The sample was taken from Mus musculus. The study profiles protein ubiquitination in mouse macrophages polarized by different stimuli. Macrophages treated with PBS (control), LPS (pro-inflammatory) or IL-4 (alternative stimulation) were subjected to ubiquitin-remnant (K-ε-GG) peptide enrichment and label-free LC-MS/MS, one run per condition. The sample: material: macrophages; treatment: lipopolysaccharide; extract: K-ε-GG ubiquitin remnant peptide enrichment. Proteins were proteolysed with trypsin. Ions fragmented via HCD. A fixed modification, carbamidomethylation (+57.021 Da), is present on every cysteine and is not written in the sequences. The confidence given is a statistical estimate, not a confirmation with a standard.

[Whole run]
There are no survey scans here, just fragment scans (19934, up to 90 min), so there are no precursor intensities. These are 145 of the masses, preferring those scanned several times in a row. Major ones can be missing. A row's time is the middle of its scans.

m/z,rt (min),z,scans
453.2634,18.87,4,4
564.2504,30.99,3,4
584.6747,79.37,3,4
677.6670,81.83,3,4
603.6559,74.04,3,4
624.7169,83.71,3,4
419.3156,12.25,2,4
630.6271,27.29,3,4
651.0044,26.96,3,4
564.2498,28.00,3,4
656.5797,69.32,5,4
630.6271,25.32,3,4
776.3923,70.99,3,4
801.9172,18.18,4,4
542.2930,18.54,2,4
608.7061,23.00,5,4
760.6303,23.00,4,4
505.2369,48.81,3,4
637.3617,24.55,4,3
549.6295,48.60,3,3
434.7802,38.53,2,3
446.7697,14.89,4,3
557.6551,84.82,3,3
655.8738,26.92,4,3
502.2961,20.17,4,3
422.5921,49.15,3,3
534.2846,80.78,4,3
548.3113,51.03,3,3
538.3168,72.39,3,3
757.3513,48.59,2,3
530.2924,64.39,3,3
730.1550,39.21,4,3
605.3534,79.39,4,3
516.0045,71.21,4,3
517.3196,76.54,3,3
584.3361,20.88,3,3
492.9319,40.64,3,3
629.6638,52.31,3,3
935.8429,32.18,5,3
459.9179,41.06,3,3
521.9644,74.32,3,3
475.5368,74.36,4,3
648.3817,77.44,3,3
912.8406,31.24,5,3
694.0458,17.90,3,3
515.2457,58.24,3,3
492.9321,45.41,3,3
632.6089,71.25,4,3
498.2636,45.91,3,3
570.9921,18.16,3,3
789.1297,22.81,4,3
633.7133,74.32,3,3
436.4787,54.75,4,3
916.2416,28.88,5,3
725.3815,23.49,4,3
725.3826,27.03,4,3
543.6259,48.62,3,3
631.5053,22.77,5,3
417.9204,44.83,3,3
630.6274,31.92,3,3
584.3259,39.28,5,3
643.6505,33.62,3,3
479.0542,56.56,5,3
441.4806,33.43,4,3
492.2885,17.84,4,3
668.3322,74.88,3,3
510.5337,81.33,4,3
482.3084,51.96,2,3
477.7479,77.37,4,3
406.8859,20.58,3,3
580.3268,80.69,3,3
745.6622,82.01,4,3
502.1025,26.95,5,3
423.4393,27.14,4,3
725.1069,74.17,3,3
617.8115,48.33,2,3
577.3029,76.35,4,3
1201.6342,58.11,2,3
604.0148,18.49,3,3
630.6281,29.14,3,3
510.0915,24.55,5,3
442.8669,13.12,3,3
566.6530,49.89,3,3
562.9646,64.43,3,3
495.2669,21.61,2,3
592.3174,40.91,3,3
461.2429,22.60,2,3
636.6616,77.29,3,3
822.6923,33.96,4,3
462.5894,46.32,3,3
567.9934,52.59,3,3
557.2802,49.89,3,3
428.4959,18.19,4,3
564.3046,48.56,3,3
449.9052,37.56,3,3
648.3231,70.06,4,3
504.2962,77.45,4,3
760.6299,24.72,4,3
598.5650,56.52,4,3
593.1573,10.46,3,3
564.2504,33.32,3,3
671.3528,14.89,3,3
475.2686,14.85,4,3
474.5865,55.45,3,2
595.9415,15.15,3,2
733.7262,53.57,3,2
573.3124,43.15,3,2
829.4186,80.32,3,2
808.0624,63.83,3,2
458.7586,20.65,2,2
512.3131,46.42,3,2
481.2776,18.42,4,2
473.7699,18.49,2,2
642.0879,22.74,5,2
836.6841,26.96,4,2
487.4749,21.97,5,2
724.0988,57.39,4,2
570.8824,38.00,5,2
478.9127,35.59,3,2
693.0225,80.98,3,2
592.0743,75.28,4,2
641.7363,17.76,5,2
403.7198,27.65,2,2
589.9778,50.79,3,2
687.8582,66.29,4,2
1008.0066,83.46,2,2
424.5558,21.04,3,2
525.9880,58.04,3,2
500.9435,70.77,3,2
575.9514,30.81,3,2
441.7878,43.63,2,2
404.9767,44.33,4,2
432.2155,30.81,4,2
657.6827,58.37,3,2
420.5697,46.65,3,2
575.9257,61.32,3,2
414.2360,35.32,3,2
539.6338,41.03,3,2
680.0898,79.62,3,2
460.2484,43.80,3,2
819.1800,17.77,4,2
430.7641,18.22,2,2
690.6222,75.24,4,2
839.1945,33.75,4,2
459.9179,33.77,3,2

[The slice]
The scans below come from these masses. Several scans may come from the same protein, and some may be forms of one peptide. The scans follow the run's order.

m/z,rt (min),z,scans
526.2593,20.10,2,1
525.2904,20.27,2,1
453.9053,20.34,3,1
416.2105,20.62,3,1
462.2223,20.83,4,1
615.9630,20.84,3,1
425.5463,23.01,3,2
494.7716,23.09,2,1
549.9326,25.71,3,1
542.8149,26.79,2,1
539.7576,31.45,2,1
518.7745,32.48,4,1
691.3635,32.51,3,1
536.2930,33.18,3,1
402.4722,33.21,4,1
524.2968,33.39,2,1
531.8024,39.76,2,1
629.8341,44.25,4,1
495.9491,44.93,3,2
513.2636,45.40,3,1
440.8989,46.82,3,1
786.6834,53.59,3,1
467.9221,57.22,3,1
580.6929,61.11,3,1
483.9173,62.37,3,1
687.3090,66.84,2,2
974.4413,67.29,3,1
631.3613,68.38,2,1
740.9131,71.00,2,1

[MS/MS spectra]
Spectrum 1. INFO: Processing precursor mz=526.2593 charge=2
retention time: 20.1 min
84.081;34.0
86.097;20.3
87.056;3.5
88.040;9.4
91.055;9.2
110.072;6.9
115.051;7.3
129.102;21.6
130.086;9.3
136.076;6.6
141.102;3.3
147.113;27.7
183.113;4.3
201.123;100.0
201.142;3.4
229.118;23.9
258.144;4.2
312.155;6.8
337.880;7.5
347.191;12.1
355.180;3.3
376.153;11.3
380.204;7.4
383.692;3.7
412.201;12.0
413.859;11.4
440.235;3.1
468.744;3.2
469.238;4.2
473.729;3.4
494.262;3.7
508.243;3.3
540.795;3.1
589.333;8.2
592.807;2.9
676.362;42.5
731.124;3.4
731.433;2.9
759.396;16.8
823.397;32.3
Explained peaks: 84.081 (imm(K-NH3)) | 86.097 (imm(L/I)) | 88.040 (a1) | 129.102 (y1-H2O) | 130.086 (y1-NH3) | 147.113 (y1) | 201.123 (a2) | 229.118 (b2) | 258.144 (y2-H2O) | 312.155 (b3-CH4SO) | 347.191 (y3) | 376.153 (b3) | 380.204 (y6-CH4SO(2+)) | 412.201 (y6(2+)) | 468.744 (y7(2+)) | 494.262 (precursor-CH4SO(2+)) | 589.333 (y4) | 676.362 (y5) | 759.396 (y6-CH4SO) | 823.397 (y6)
Candidate: DLM(+15.99)SK(+114.04)AEK (prob. 0.99)
Protein: Phosphoglycerate kinase 1 (Pgk1, P09411)

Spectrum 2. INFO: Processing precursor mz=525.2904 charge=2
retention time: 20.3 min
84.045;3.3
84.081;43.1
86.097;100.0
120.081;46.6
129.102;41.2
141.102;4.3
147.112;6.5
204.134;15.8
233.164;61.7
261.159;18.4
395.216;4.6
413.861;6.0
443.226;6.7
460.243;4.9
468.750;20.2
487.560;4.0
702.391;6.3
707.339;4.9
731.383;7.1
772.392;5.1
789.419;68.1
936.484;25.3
Explained peaks: 84.045 (imm(Q-NH3)) | 84.081 (imm(K-NH3)) | 86.097 (imm(L/I)) | 120.081 (imm(F)) | 129.102 (y1-H2O) | 147.112 (y1) | 204.134 (y2) | 233.164 (a2) | 261.159 (b2) | 395.216 (y6(2+)) | 443.226 (y4-NH3) | 460.243 (y4) | 468.750 (y7(2+)) | 702.391 (y5) | 772.392 (y6-NH3) | 789.419 (y6) | 936.484 (y7)
Candidate: IFSK(+114.04)QQGK (prob. 0.99)
Protein: Serine/threonine-protein kinase N1 (Pkn1, P70268) (or a close relative)

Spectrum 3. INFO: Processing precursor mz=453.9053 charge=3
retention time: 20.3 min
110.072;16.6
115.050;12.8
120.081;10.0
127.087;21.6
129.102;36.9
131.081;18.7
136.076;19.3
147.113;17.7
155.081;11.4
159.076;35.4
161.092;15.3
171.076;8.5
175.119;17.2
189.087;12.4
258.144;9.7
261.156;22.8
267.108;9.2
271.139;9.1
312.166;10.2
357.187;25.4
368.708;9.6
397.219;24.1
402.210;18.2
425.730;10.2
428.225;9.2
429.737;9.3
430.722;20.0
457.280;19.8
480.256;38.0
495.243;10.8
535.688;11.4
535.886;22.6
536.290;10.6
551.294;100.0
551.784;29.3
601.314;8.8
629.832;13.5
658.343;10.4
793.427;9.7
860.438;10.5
Explained peaks: 110.072 (imm(H)) | 129.102 (y1-H2O) | 131.081 (y2(2+)) | 147.113 (y1) | 159.076 (b2) | 258.144 (b3) | 261.156 (y2) | 430.722 (y7(2+)) | 457.280 (y4) | 495.243 (y8(2+)) | 551.784 (y9(2+)) | 601.314 (y10(2+)) | 629.832 (y11(2+)) | 860.438 (y7)
Candidate: TGVIEHEHPVNK (prob. 0.99)
Protein: Disabled homolog 2 (Dab2, P98078)

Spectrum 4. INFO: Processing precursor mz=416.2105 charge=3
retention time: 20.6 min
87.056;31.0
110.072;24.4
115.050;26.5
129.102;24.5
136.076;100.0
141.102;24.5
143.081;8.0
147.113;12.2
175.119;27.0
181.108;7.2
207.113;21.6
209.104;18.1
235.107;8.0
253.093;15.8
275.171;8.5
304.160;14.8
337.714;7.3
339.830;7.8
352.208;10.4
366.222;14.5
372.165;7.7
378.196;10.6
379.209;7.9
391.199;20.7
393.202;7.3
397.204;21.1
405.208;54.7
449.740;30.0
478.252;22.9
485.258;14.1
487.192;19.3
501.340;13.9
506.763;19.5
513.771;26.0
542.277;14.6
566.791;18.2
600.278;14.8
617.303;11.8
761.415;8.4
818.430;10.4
Explained peaks: 110.072 (imm(H)) | 136.076 (imm(Y)) | 175.119 (y1) | 181.108 (internal AH-CO) | 207.113 (a2) | 209.104 (internal AH) | 235.107 (b2) | 253.093 (internal HD) | 304.160 (y2) | 372.165 (b3) | 405.208 (y3) | 487.192 (b4) | 506.763 (y7(2+)) | 542.277 (y8(2+)) | 600.278 (b5)
Candidate: YAHDLK(+114.04)TER (prob. 0.99)
Protein: Formin-binding protein 1-like (Fnbp1l, Q8K012)

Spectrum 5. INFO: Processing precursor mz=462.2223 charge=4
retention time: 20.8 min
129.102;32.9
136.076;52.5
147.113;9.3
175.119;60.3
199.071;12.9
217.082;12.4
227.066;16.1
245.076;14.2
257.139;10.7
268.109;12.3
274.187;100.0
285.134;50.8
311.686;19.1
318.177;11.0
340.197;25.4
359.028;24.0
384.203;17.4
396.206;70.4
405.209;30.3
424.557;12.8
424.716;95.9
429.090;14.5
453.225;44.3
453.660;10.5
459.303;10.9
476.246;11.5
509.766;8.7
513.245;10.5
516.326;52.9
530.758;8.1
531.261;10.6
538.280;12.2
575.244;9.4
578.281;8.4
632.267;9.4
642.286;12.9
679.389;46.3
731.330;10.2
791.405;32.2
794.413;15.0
Explained peaks: 129.102 (y1-H2O) | 147.113 (y1) | 257.139 (a2) | 285.134 (b2) | 318.177 (y3) | 384.203 (b3) | 405.209 (y4) | 476.246 (y5) | 509.766 (y9(2+)) | 513.245 (b4) | 538.280 (y10(2+)) | 642.286 (b5)
Candidate: FHVEEEGK(+114.04)GKDASGNK (prob. 0.65) / FHVEEEGKGK(+114.04)DASGNK (prob. 0.35)
The site of the modification is ambiguous.
Protein: Phosphoglycerate kinase 1 (Pgk1, P09411)

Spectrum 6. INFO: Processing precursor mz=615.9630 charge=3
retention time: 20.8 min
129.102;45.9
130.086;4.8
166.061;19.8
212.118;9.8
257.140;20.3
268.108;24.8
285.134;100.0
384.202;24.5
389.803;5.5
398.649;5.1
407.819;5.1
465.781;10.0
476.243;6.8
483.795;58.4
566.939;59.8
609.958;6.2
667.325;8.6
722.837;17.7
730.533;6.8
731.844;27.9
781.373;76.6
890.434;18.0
Explained peaks: 129.102 (y1-H2O) | 130.086 (y1-NH3) | 257.140 (a2) | 285.134 (b2) | 384.202 (b3) | 476.243 (y5) | 566.939 (y15(3+)) | 609.958 (precursor-H2O(3+)) | 667.325 (y12(2+)) | 722.837 (y13-H2O(2+)) | 731.844 (y13(2+)) | 781.373 (y14(2+)) | 890.434 (y8)
Candidate: FHVEEEGKGK(+114.04)DASGNK (prob. 0.85) / other (prob. 0.15)
Protein: Phosphoglycerate kinase 1 (Pgk1, P09411)

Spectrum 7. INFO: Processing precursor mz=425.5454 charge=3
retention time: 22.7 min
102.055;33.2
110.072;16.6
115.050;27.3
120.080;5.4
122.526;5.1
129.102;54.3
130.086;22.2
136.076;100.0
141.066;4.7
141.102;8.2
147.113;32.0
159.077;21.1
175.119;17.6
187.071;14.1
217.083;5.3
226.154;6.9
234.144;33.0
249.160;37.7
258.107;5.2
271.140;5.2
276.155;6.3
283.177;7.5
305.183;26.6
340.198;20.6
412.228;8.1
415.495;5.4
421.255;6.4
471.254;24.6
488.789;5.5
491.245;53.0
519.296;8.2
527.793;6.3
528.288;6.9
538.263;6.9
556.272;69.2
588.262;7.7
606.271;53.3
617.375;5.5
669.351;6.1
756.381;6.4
Explained peaks: -
Candidate: no confident match

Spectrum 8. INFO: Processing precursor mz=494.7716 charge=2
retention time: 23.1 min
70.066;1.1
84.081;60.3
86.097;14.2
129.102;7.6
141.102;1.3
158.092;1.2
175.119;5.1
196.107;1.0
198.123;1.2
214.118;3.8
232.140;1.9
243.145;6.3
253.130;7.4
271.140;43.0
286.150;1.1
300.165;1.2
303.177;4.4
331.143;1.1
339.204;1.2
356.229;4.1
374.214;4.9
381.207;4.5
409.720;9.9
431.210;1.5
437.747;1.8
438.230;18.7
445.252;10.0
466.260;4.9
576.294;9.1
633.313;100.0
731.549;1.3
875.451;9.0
Explained peaks: 86.097 (imm(L/I)) | 158.092 (y1-NH3) | 175.119 (y1) | 214.118 (internal AAA) | 232.140 (y2) | 271.140 (internal AAAG) | 286.150 (y3-NH3) | 300.165 (internal K(+114.04)G) | 303.177 (y3) | 331.143 (internal GMAA) | 339.204 (b2-NH3) | 356.229 (b2) | 374.214 (y4) | 431.210 (internal K(+114.04)GM) | 438.230 (y8(2+)) | 445.252 (y5) | 576.294 (y6) | 633.313 (y7) | 875.451 (y8)
Candidate: LK(+114.04)GMAAAGR (prob. 0.99)
Protein: Disabled homolog 2 (Dab2, P98078)

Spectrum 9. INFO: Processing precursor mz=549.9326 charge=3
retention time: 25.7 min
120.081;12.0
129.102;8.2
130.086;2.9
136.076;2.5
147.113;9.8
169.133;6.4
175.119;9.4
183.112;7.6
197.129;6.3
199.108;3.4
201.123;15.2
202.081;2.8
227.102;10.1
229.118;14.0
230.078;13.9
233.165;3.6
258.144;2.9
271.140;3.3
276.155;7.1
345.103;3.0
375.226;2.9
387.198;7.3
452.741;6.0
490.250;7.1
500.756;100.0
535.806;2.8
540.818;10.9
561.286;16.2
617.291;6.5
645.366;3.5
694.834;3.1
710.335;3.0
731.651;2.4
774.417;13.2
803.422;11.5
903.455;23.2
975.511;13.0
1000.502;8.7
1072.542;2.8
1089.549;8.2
Explained peaks: 129.102 (y1-H2O) | 130.086 (y1-NH3) | 147.113 (y1) | 201.123 (a2) | 229.118 (b2) | 258.144 (y2-H2O) | 276.155 (y2) | 345.103 (internal DND) | 375.226 (y3) | 452.741 (y7(2+)) | 490.250 (y4) | 561.286 (y5) | 710.335 (y12(2+)) | 803.422 (y6) | 975.511 (y8) | 1089.549 (y9)
Candidate: LDNDTNATK(+114.04)ADVEK (prob. 0.99)
Protein: Formin-binding protein 1-like (Fnbp1l, Q8K012)

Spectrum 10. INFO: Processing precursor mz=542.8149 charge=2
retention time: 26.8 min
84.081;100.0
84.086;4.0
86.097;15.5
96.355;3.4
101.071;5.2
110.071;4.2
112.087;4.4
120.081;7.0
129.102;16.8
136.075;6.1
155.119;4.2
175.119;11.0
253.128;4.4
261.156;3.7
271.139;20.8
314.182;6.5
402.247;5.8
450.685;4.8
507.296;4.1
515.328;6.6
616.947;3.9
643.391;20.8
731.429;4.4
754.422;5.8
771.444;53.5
Explained peaks: 86.097 (imm(L/I)) | 101.071 (imm(Q)) | 112.087 (imm(R-NH3)) | 175.119 (y1) | 314.182 (b2) | 402.247 (y3) | 507.296 (y7(2+)) | 515.328 (y4) | 643.391 (y5) | 754.422 (y6-NH3) | 771.444 (y6)
Candidate: AK(+114.04)QQLNLR (prob. 0.99)
Protein: Formin-binding protein 1-like (Fnbp1l, Q8K012)

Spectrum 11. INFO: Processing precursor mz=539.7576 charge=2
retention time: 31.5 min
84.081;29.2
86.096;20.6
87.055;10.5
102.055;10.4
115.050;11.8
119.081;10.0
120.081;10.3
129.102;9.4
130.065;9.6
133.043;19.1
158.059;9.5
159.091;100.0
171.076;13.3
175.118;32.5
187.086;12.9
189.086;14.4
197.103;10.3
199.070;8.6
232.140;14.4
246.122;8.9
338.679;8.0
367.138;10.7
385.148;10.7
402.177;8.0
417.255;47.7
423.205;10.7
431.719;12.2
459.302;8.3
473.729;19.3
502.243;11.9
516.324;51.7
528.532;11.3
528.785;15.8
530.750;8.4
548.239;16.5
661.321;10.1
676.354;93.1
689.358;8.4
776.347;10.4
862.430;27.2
Explained peaks: 102.055 (a1) | 133.043 (imm(C(cam))) | 159.091 (imm(W)) | 175.118 (y1) | 189.086 (a2) | 199.070 (b2-H2O) | 338.679 (y4(2+)) | 385.148 (b3-H2O) | 417.255 (y2) | 423.205 (y5-NH3(2+)) | 431.719 (y5(2+)) | 502.243 (internal CVK(+114.04)) | 516.324 (y3) | 530.750 (precursor-H2O(2+)) | 676.354 (y4) | 862.430 (y5)
Candidate: ESWCVK(+114.04)R (prob. 0.99)
Protein: Tripartite motif-containing protein 14 (Trim14, Q8BVW3)

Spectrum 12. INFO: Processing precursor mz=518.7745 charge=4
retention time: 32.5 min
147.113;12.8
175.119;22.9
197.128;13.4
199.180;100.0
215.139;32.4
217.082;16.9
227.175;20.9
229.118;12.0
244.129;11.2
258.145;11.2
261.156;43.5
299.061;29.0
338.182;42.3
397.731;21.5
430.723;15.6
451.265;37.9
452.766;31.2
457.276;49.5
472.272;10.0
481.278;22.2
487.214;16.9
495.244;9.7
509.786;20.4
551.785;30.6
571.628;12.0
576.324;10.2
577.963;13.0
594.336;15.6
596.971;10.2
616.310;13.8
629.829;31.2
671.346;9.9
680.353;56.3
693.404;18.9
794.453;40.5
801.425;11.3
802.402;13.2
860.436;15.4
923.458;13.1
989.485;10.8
Relative to scan 3, this peptide measures about 712.37 Da heavier. Recurring here: that scan's y1, y2, y4, y7, y7(2+), y8(2+), y9(2+) and y11(2+).
Explained peaks: 147.113 (y1) | 197.128 (internal PV) | 199.180 (a2) | 227.175 (b2) | 229.118 (internal ID) | 244.129 (y2-NH3) | 258.145 (internal TGV) | 261.156 (y2) | 430.723 (y7(2+)) | 457.276 (y4) | 487.214 (internal DEK(+114.04)) | 495.244 (y8(2+)) | 551.785 (y9(2+)) | 571.628 (b14(3+)) | 594.336 (y5) | 629.829 (y11(2+)) | 671.346 (y12-H2O(2+)) | 680.353 (y12(2+)) | 801.425 (y13(2+)) | 860.436 (y7) | 923.458 (y15(2+)) | 989.485 (y8)
Candidate: IIDEK(+114.04)TGVIEHEHPVNK (prob. 0.99)
Protein: Disabled homolog 2 (Dab2, P98078)

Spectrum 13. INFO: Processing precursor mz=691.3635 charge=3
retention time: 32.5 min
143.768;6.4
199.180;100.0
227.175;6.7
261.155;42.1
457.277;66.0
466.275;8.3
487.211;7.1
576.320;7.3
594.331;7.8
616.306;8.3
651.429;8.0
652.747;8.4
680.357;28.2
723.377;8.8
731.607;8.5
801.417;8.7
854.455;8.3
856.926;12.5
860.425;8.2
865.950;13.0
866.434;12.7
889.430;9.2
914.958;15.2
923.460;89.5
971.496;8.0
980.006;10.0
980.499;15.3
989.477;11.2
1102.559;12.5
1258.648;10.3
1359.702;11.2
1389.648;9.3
Same neutral mass as scan 12, at another charge and at about the same time. Recurring here: that scan's y2, y4, y5, y7, y8, y12(2+), y13(2+) and y15(2+).
Explained peaks: 199.180 (a2) | 227.175 (b2) | 261.155 (y2) | 457.277 (y4) | 487.211 (internal DEK(+114.04)) | 594.331 (y5) | 680.357 (y12(2+)) | 723.377 (y6) | 801.417 (y13(2+)) | 856.926 (b14(2+)) | 860.425 (y7) | 865.950 (y14(2+)) | 914.958 (y15-NH3(2+)) | 923.460 (y15(2+)) | 971.496 (y16-NH3(2+)) | 980.006 (y16(2+)) | 980.499 (y16(2+) 13C) | 989.477 (y8) | 1102.559 (y9) | 1258.648 (y11) | 1359.702 (y12)
Candidate: IIDEK(+114.04)TGVIEHEHPVNK (prob. 0.99)
Protein: Disabled homolog 2 (Dab2, P98078)

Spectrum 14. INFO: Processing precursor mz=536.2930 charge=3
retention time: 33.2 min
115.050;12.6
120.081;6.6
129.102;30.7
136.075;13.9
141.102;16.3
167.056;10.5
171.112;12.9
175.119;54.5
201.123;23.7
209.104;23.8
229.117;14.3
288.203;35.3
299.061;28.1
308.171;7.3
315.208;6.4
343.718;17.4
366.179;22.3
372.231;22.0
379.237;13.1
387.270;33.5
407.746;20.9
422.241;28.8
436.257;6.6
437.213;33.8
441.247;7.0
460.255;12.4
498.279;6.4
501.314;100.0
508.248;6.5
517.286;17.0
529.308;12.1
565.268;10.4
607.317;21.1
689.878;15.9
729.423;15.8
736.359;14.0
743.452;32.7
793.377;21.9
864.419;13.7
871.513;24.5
Explained peaks: 171.112 (internal AV) | 175.119 (y1) | 201.123 (a2) | 209.104 (internal HA) | 229.117 (b2) | 288.203 (y2) | 308.171 (internal HAV) | 366.179 (b3) | 372.231 (y5(2+)) | 387.270 (y3) | 407.746 (y6(2+)) | 436.257 (y7(2+)) | 437.213 (b4) | 460.255 (y12(3+)) | 501.314 (y4) | 607.317 (b6) | 689.878 (y12(2+)) | 736.359 (b7) | 743.452 (y5) | 793.377 (b8) | 864.419 (b9) | 871.513 (y7)
Candidate: VEHAVAEGAK(+114.04)NVLR (prob. 0.99)
Protein: Serine/threonine-protein kinase N1 (Pkn1, P70268)

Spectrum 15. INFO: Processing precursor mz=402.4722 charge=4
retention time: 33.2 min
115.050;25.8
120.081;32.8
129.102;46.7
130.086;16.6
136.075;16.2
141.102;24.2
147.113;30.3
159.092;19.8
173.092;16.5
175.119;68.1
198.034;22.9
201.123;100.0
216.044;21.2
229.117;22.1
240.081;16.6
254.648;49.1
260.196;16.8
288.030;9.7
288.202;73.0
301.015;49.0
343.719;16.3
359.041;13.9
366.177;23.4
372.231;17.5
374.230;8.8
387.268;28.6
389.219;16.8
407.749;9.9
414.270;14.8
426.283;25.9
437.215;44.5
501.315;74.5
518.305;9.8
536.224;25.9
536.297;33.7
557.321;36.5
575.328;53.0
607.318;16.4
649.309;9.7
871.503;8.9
Same neutral mass as scan 14, in a different charge state and at about the same time. Recurring here: that scan's b6, y1, y2, y3, y4, y5(2+), y6(2+) and y7.
Explained peaks: 175.119 (y1) | 201.123 (a2) | 229.117 (b2) | 288.202 (y2) | 366.177 (b3) | 372.231 (y5(2+)) | 387.268 (y3) | 407.749 (y6(2+)) | 437.215 (b4) | 501.315 (y4) | 536.297 (y9(2+)) | 607.318 (b6) | 871.503 (y7)
Candidate: VEHAVAEGAK(+114.04)NVLR (prob. 0.99)
Protein: Serine/threonine-protein kinase N1 (Pkn1, P70268)

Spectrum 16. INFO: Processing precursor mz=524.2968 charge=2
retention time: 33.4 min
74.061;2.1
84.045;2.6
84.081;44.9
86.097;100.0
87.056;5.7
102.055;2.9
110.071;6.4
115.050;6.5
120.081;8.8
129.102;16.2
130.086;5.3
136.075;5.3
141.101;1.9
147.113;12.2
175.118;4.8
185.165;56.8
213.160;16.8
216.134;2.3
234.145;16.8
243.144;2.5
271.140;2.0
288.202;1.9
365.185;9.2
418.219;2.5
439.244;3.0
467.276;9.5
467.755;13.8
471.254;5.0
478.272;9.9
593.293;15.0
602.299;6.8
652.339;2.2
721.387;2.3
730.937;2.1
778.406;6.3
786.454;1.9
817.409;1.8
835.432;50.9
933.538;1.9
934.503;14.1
Explained peaks: 84.081 (imm(K-NH3)) | 86.097 (imm(L/I)) | 129.102 (y1-H2O) | 130.086 (y1-NH3) | 147.113 (y1) | 185.165 (a2) | 213.160 (b2) | 216.134 (y2-H2O) | 234.145 (y2) | 365.185 (y3) | 418.219 (y6(2+)) | 467.755 (y7(2+)) | 471.254 (internal K(+114.04)DL) | 478.272 (y4) | 593.293 (y5) | 602.299 (internal K(+114.04)DLM) | 835.432 (y6) | 934.503 (y7)
Candidate: IVK(+114.04)DLMSK (prob. 0.99)
Protein: Phosphoglycerate kinase 1 (Pgk1, P09411)

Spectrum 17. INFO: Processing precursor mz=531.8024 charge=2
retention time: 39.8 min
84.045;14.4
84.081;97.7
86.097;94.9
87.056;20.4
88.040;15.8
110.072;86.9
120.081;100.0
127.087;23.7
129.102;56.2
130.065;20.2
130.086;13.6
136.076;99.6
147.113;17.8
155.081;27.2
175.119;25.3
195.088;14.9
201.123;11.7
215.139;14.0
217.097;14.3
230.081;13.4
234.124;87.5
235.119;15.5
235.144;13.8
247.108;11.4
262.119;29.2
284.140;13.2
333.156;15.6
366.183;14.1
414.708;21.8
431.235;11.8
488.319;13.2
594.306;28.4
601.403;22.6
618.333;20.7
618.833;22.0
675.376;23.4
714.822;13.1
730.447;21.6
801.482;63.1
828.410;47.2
Explained peaks: 84.045 (imm(E-H2O)) | 84.081 (imm(K-NH3)) | 86.097 (imm(L/I)) | 87.056 (a1) | 120.081 (imm(F)) | 129.102 (y1-H2O) | 130.086 (y1-NH3) | 147.113 (y1) | 234.124 (a2) | 262.119 (b2) | 333.156 (b3) | 488.319 (y3) | 601.403 (y4) | 730.447 (y5) | 801.482 (y6)
Candidate: NFAELK(+114.04)VK (prob. 0.99)
Protein: Large ribosomal subunit protein uL30 (Rpl7, P14148)

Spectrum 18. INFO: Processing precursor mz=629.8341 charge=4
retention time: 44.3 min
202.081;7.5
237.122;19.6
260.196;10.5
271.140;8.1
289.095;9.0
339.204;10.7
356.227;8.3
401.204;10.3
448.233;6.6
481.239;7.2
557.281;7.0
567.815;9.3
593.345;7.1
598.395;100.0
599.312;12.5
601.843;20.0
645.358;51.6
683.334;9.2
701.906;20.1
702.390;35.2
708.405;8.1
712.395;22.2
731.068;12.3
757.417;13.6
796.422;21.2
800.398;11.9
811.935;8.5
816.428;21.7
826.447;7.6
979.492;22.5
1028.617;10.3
Explained peaks: 202.081 (internal SN) | 260.196 (y2) | 289.095 (internal CQ) | 339.204 (b2-NH3) | 356.227 (b2) | 598.395 (y6) | 599.312 (b4) | 601.843 (y12(2+)) | 645.358 (y13(2+)) | 701.906 (y14(2+)) | 712.395 (b5) | 757.417 (y15-NH3(2+)) | 826.447 (b6)
Candidate: LK(+114.04)ENINCQLSNSSSTKPGALLK (prob. 0.90)
Protein: Tripartite motif-containing protein 14 (Trim14, Q8BVW3)

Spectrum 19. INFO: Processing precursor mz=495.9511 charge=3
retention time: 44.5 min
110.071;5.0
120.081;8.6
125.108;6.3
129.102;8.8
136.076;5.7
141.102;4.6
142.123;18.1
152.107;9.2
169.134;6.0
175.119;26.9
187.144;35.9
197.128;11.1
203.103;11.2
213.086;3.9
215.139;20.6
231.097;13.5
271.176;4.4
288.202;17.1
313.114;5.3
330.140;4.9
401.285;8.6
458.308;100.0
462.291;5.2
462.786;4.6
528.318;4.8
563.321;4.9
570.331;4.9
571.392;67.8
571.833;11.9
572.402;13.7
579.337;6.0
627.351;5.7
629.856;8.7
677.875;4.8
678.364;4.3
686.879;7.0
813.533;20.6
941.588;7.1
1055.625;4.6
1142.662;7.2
Explained peaks: 175.119 (y1) | 187.144 (a2) | 197.128 (b2-H2O) | 203.103 (internal TE-CO) | 213.086 (internal TE-H2O) | 215.139 (b2) | 231.097 (internal TE) | 271.176 (y2-NH3) | 288.202 (y2) | 330.140 (internal SNQ) | 401.285 (y3) | 458.308 (y4) | 462.786 (y7-NH3(2+)) | 528.318 (y8(2+)) | 563.321 (y9-NH3(2+)) | 571.392 (y5) | 571.833 (y9(2+)) | 627.351 (y10-H2O(2+)) | 677.875 (y11-H2O(2+)) | 678.364 (y11-NH3(2+)) | 686.879 (y11(2+)) | 813.533 (y6) | 941.588 (y7) | 1055.625 (y8) | 1142.662 (y9)
Candidate: LTESNQK(+114.04)LGLLR (prob. 0.99)
Protein: Serine/threonine-protein kinase N1 (Pkn1, P70268)

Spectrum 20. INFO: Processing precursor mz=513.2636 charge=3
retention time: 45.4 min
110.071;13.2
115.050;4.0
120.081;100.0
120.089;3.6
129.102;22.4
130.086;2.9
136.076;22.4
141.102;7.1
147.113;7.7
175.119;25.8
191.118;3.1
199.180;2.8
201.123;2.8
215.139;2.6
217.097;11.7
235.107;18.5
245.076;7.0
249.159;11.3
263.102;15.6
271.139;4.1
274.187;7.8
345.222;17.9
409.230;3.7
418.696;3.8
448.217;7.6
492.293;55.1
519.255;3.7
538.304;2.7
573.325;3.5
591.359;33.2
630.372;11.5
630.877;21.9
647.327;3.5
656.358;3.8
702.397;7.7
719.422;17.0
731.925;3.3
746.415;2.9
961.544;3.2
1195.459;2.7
Explained peaks: 120.081 (imm(F)) | 175.119 (y1) | 235.107 (a2) | 245.076 (internal DE) | 263.102 (b2) | 274.187 (y2) | 345.222 (y3) | 492.293 (y4) | 538.304 (y8(2+)) | 591.359 (y5) | 702.397 (y6-NH3) | 719.422 (y6)
Candidate: FDEANK(+114.04)QVFAVR (prob. 0.99)
Protein: Regulator of MON1-CCZ1 complex (Rmc1, Q8VC42)

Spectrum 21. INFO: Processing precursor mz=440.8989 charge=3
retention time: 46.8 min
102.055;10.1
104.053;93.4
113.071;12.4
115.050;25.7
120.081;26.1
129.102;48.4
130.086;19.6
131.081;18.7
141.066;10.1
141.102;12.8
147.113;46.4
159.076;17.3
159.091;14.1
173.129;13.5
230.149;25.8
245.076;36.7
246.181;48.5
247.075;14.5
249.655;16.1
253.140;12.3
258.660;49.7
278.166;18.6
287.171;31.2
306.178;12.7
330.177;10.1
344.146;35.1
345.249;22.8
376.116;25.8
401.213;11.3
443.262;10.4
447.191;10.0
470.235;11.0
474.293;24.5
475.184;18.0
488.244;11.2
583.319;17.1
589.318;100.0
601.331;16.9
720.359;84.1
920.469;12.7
Explained peaks: 102.055 (imm(E)) | 104.053 (imm(M)) | 129.102 (y1-H2O) | 130.086 (y1-NH3) | 131.081 (a2) | 141.066 (b2-H2O) | 147.113 (y1) | 159.076 (b2) | 173.129 (y3(2+)) | 245.076 (internal DE) | 246.181 (y2) | 247.075 (internal MD) | 330.177 (internal K(+114.04)S) | 344.146 (internal DEV) | 345.249 (y3) | 376.116 (internal MDE) | 401.213 (b3) | 443.262 (internal K(+114.04)SL) | 447.191 (internal SLMD) | 470.235 (b4-H2O) | 474.293 (y4) | 475.184 (internal MDEV) | 488.244 (b4) | 583.319 (b5-H2O) | 589.318 (y5) | 601.331 (b5) | 720.359 (y6) | 920.469 (y8)
Candidate: GTK(+114.04)SLMDEVVK (prob. 0.99)
Protein: Phosphoglycerate kinase 1 (Pgk1, P09411)

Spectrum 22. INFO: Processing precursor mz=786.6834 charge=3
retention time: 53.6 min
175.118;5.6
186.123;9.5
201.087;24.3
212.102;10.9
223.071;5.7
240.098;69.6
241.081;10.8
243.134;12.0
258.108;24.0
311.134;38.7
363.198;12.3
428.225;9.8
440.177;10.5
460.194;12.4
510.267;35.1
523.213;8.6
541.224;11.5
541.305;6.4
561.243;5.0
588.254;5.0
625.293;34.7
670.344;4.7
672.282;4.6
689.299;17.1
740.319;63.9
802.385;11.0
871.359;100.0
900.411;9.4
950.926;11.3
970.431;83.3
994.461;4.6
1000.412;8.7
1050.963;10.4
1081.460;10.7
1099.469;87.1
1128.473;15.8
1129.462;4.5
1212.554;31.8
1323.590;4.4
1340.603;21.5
Explained peaks: 175.118 (y1) | 201.087 (internal AE) | 240.098 (b2-H2O) | 241.081 (b2-NH3) | 243.134 (internal IE) | 258.108 (b2) | 311.134 (b3-H2O) | 363.198 (y3) | 428.225 (internal GK(+114.04)Q) | 440.177 (b4-H2O) | 460.194 (internal CGK(+114.04)) | 510.267 (y4) | 541.224 (b5-H2O) | 541.305 (internal GK(+114.04)QI) | 561.243 (internal TCGK(+114.04)) | 588.254 (internal CGK(+114.04)Q) | 625.293 (y5) | 740.319 (y6) | 871.359 (y7) | 900.411 (y14(2+)) | 950.926 (y15(2+)) | 970.431 (y8) | 1000.412 (b8-H2O) | 1050.963 (y17(2+)) | 1081.460 (y9-H2O) | 1099.469 (y9) | 1128.473 (b9-H2O) | 1129.462 (b9-NH3) | 1212.554 (y10) | 1323.590 (y11-NH3) | 1340.603 (y11)
Candidate: EQAETCGK(+114.04)QIEVMDDFSTR (prob. 0.99)
Protein: Tripartite motif-containing protein 14 (Trim14, Q8BVW3)

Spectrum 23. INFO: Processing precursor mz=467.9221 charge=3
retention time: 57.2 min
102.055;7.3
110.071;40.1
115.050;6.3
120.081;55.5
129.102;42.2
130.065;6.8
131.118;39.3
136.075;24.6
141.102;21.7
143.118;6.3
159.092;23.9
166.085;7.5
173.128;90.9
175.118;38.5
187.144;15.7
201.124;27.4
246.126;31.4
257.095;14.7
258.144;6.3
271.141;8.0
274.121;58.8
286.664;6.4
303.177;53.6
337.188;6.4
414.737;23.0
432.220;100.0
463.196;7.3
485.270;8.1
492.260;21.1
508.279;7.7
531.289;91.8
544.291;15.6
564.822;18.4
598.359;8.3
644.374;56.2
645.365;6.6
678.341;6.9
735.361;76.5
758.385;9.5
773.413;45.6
Explained peaks: 102.055 (imm(E)) | 175.118 (y1) | 246.126 (a2) | 274.121 (b2) | 303.177 (y2) | 432.220 (y3) | 485.270 (internal LK(+114.04)E) | 508.279 (y7(2+)) | 531.289 (y4) | 564.822 (y8(2+)) | 598.359 (internal LK(+114.04)EL) | 644.374 (y5) | 758.385 (b5) | 773.413 (y6)
Candidate: LCLK(+114.04)ELVEQR (prob. 0.99)
Protein: DALR anticodon-binding domain-containing protein 3 (Dalrd3, Q6PJN8)

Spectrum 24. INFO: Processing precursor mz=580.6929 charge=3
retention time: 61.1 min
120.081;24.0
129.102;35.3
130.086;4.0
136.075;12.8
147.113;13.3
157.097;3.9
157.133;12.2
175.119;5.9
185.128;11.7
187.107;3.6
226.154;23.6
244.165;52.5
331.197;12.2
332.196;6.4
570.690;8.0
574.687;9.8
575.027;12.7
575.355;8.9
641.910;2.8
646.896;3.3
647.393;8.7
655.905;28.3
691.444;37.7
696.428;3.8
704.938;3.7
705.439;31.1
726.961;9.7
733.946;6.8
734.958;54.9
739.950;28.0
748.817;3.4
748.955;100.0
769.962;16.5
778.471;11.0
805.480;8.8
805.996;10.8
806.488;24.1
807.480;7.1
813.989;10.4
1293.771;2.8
Explained peaks: 120.081 (imm(F)) | 129.102 (y1-H2O) | 130.086 (y1-NH3) | 147.113 (y1) | 157.097 (y3-H2O(2+)) | 157.133 (a2) | 185.128 (b2) | 187.107 (internal VS) | 226.154 (y2-H2O) | 244.165 (y2) | 331.197 (y3) | 332.196 (b3) | 574.687 (precursor-H2O(3+)) | 575.027 (precursor-H2O(3+) 13C) | 646.896 (b12-H2O(2+)) | 647.393 (b12-NH3(2+)) | 655.905 (b12(2+)) | 696.428 (b13-H2O(2+)) | 704.938 (y13(2+)) | 705.439 (b13(2+)) | 739.950 (b14-H2O(2+)) | 748.955 (b14(2+)) | 769.962 (y14-NH3(2+)) | 778.471 (y14(2+)) | 805.480 (y15-NH3(2+)) | 813.989 (y15(2+)) | 1293.771 (b12-NH3)
Candidate: LAFVIRIRGINGVSPK (prob. 0.90)
Protein: Large ribosomal subunit protein uL30 (Rpl7, P14148)

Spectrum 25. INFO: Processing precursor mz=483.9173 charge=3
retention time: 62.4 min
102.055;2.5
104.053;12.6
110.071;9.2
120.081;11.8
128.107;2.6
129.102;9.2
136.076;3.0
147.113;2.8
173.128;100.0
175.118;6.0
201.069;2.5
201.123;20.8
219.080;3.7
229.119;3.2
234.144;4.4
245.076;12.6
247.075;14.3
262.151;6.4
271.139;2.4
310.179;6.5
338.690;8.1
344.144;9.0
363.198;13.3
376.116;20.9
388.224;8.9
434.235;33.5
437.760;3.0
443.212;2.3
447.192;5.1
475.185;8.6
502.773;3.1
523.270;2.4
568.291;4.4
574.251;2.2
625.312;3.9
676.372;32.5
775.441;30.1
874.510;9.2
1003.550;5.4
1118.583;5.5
Explained peaks: 102.055 (imm(E)) | 104.053 (imm(M)) | 173.128 (a2) | 175.118 (y1) | 201.123 (b2) | 219.080 (internal MD-CO) | 229.119 (internal EV) | 245.076 (internal DE) | 247.075 (internal MD) | 262.151 (y2) | 338.690 (y5(2+)) | 344.144 (internal DEV) | 363.198 (y3) | 376.116 (internal MDE) | 388.224 (y6(2+)) | 434.235 (y4) | 437.760 (y7(2+)) | 443.212 (internal DEVV) | 447.192 (b4) | 475.185 (internal MDEV) | 625.312 (y10(2+)) | 676.372 (y5) | 775.441 (y6) | 874.510 (y7) | 1003.550 (y8) | 1118.583 (y9)
Candidate: SLMDEVVK(+114.04)ATSR (prob. 0.99)
Protein: Phosphoglycerate kinase 1 (Pgk1, P09411)

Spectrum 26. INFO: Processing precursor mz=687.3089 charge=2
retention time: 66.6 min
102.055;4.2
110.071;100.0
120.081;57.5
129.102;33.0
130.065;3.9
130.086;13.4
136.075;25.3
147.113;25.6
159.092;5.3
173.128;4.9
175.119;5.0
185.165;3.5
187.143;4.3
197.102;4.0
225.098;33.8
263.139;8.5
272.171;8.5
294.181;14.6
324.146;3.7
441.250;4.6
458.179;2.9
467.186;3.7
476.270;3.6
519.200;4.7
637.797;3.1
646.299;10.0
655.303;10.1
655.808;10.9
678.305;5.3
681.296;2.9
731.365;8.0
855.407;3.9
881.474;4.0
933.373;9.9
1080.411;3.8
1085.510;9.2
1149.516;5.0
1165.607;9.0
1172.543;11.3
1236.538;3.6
Explained peaks: 110.071 (imm(H)) | 120.081 (imm(F)) | 129.102 (y1-H2O) | 130.086 (y1-NH3) | 147.113 (y1) | 159.092 (imm(W)) | 197.102 (a2) | 225.098 (b2) | 294.181 (y2) | 441.250 (y3) | 458.179 (b7-H2O(2+)) | 467.186 (b7(2+)) | 519.200 (b4) | 678.305 (precursor-H2O(2+)) | 855.407 (y6) | 933.373 (b7) | 1149.516 (y8) | 1172.543 (y9-CH4SO) | 1236.538 (y9)
Candidate: HSFM(+15.99)WNNFFK (prob. 0.99)
Protein: Glucosamine-6-phosphate deaminase 1 (Gnpda1, O88958)

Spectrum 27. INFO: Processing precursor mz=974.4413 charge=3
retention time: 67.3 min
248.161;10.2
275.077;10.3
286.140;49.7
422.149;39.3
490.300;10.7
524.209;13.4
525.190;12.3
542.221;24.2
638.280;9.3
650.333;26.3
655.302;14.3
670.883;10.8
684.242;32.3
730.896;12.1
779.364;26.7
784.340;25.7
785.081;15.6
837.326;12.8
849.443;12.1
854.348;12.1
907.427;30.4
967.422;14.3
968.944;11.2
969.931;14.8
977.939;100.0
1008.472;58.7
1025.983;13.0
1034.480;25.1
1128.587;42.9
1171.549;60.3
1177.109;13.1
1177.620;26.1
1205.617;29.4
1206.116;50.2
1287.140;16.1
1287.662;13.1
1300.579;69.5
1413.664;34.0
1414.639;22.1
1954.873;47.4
Explained peaks: 248.161 (y2) | 275.077 (internal CN) | 286.140 (b3) | 422.149 (internal FCN) | 490.300 (y3) | 542.221 (internal PDNSQ) | 650.333 (y4) | 655.302 (internal PDNSQL) | 779.364 (y5) | 837.326 (b7-NH3) | 854.348 (b7) | 907.427 (y6) | 967.422 (b8) | 968.944 (y15-H2O(2+)) | 977.939 (y15(2+)) | 1008.472 (y7) | 1025.983 (y16-NH3(2+)) | 1034.480 (y16(2+)) | 1171.549 (y8) | 1300.579 (y9) | 1413.664 (y10) | 1954.873 (y15)
Candidate: AVDFCNFIPDNSQLEYTQECK(+114.04)TK (prob. 0.99)
Protein: Regulator of MON1-CCZ1 complex (Rmc1, Q8VC42)

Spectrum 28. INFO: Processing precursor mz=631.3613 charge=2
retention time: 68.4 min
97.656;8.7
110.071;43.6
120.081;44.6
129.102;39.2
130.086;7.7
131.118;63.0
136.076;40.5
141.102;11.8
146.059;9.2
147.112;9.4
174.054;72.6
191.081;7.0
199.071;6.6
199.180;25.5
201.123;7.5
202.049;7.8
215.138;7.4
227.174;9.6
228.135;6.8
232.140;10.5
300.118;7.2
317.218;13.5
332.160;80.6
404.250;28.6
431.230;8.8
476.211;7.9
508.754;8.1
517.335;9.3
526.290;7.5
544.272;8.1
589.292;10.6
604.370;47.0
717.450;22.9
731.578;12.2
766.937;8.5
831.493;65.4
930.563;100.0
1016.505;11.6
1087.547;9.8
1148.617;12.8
Explained peaks: 129.102 (y1-H2O) | 130.086 (y1-NH3) | 147.112 (y1) | 201.123 (internal IS) | 228.135 (internal NI) | 317.218 (y3) | 332.160 (b2) | 404.250 (y4) | 431.230 (b3) | 517.335 (y5) | 604.370 (y6) | 717.450 (y7) | 831.493 (y8) | 930.563 (y9)
Candidate: IW(+31.99)VNISLSGIK (prob. 0.90)
Protein: Disabled homolog 2 (Dab2, P98078)

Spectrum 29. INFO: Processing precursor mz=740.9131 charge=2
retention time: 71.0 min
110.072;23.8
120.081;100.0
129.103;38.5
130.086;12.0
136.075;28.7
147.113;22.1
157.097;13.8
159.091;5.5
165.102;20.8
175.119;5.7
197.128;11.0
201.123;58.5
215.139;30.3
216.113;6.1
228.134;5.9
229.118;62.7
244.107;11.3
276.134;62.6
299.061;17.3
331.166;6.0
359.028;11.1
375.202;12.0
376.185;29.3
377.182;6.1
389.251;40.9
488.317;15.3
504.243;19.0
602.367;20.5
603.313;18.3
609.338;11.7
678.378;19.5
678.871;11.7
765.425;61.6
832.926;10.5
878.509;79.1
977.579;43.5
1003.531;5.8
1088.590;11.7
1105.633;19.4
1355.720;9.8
Explained peaks: 120.081 (imm(F)) | 129.103 (y1-H2O) | 130.086 (y1-NH3) | 136.075 (imm(Y)) | 147.113 (y1) | 201.123 (a2) | 228.134 (internal QV) | 229.118 (b2) | 276.134 (internal FQ) | 375.202 (internal FQV) | 376.185 (b3) | 377.182 (internal YNV) | 389.251 (y2) | 488.317 (y3) | 504.243 (b4) | 602.367 (y4) | 603.313 (b5) | 765.425 (y5) | 878.509 (y6) | 977.579 (y7) | 1105.633 (y8)
Candidate: DLFQVIYNVK(+114.04)K (prob. 0.99)
Protein: Disabled homolog 2 (Dab2, P98078)

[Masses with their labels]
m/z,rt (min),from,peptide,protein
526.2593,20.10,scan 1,DLM(+15.99)SK(+114.04)AEK,Pgk1
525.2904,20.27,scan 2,IFSK(+114.04)QQGK,Pkn1 (or a close relative)
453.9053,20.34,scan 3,TGVIEHEHPVNK,Dab2
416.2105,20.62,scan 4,YAHDLK(+114.04)TER,Fnbp1l
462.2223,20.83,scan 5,FHVEEEGK(+114.04)GKDASGNK (site uncertain),Pgk1
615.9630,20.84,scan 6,FHVEEEGKGK(+114.04)DASGNK,Pgk1
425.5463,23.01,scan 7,unassigned,-
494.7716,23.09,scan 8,LK(+114.04)GMAAAGR,Dab2
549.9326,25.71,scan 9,LDNDTNATK(+114.04)ADVEK,Fnbp1l
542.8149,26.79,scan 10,AK(+114.04)QQLNLR,Fnbp1l
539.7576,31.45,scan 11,ESWCVK(+114.04)R,Trim14
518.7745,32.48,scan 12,IIDEK(+114.04)TGVIEHEHPVNK,Dab2
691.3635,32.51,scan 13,IIDEK(+114.04)TGVIEHEHPVNK,Dab2
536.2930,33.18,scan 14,VEHAVAEGAK(+114.04)NVLR,Pkn1
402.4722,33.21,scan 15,VEHAVAEGAK(+114.04)NVLR,Pkn1
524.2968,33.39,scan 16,IVK(+114.04)DLMSK,Pgk1
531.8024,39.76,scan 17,NFAELK(+114.04)VK,Rpl7
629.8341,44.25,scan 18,LK(+114.04)ENINCQLSNSSSTKPGALLK,Trim14
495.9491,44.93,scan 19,LTESNQK(+114.04)LGLLR,Pkn1
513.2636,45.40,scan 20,FDEANK(+114.04)QVFAVR,Rmc1
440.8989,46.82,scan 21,GTK(+114.04)SLMDEVVK,Pgk1
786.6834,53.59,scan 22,EQAETCGK(+114.04)QIEVMDDFSTR,Trim14
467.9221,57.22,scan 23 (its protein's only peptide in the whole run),LCLK(+114.04)ELVEQR,Dalrd3 (rests on one peptide)
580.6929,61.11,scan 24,LAFVIRIRGINGVSPK,Rpl7
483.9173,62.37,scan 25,SLMDEVVK(+114.04)ATSR,Pgk1
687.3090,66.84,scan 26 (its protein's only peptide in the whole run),HSFM(+15.99)WNNFFK,Gnpda1 (rests on one peptide)
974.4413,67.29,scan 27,AVDFCNFIPDNSQLEYTQECK(+114.04)TK,Rmc1
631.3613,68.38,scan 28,IW(+31.99)VNISLSGIK,Dab2
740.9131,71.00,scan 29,DLFQVIYNVK(+114.04)K,Dab2

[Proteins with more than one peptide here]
- Scans 1, 5, 6, 16, 21 and 25: 5 peptides of Phosphoglycerate kinase 1 (Pgk1, P09411). These scans cover residues 124-139, 265-275 and 351-365 of its 417 residues.
- Scans 2, 14, 15 and 19: 3 peptides of Serine/threonine-protein kinase N1 (Pkn1, P70268). These scans cover residues 227-240, 260-271 and 496-503 of its 946 residues. 1 of the peptides could also come from a close relative.
- Scans 3, 8, 12, 13, 28 and 29: 5 peptides of Disabled homolog 2 (Dab2, P98078). These scans cover residues 76-84, 93-120 and 164-174 of its 766 residues.
- Scans 4, 9 and 10: 3 peptides of Formin-binding protein 1-like (Fnbp1l, Q8K012). These scans cover residues 104-112 and 157-178 of its 605 residues.
- Scans 11, 18 and 22: 3 peptides of Tripartite motif-containing protein 14 (Trim14, Q8BVW3). These scans cover residues 144-162, 229-250 and 358-364 of its 440 residues.
- Scans 17 and 24: 2 peptides of Large ribosomal subunit protein uL30 (Rpl7, P14148). These scans cover residues 46-53 and 111-126 of its 270 residues.
- Scans 20 and 27: 2 peptides of Regulator of MON1-CCZ1 complex (Rmc1, Q8VC42). These scans cover residues 28-39 and 87-109 of its 657 residues.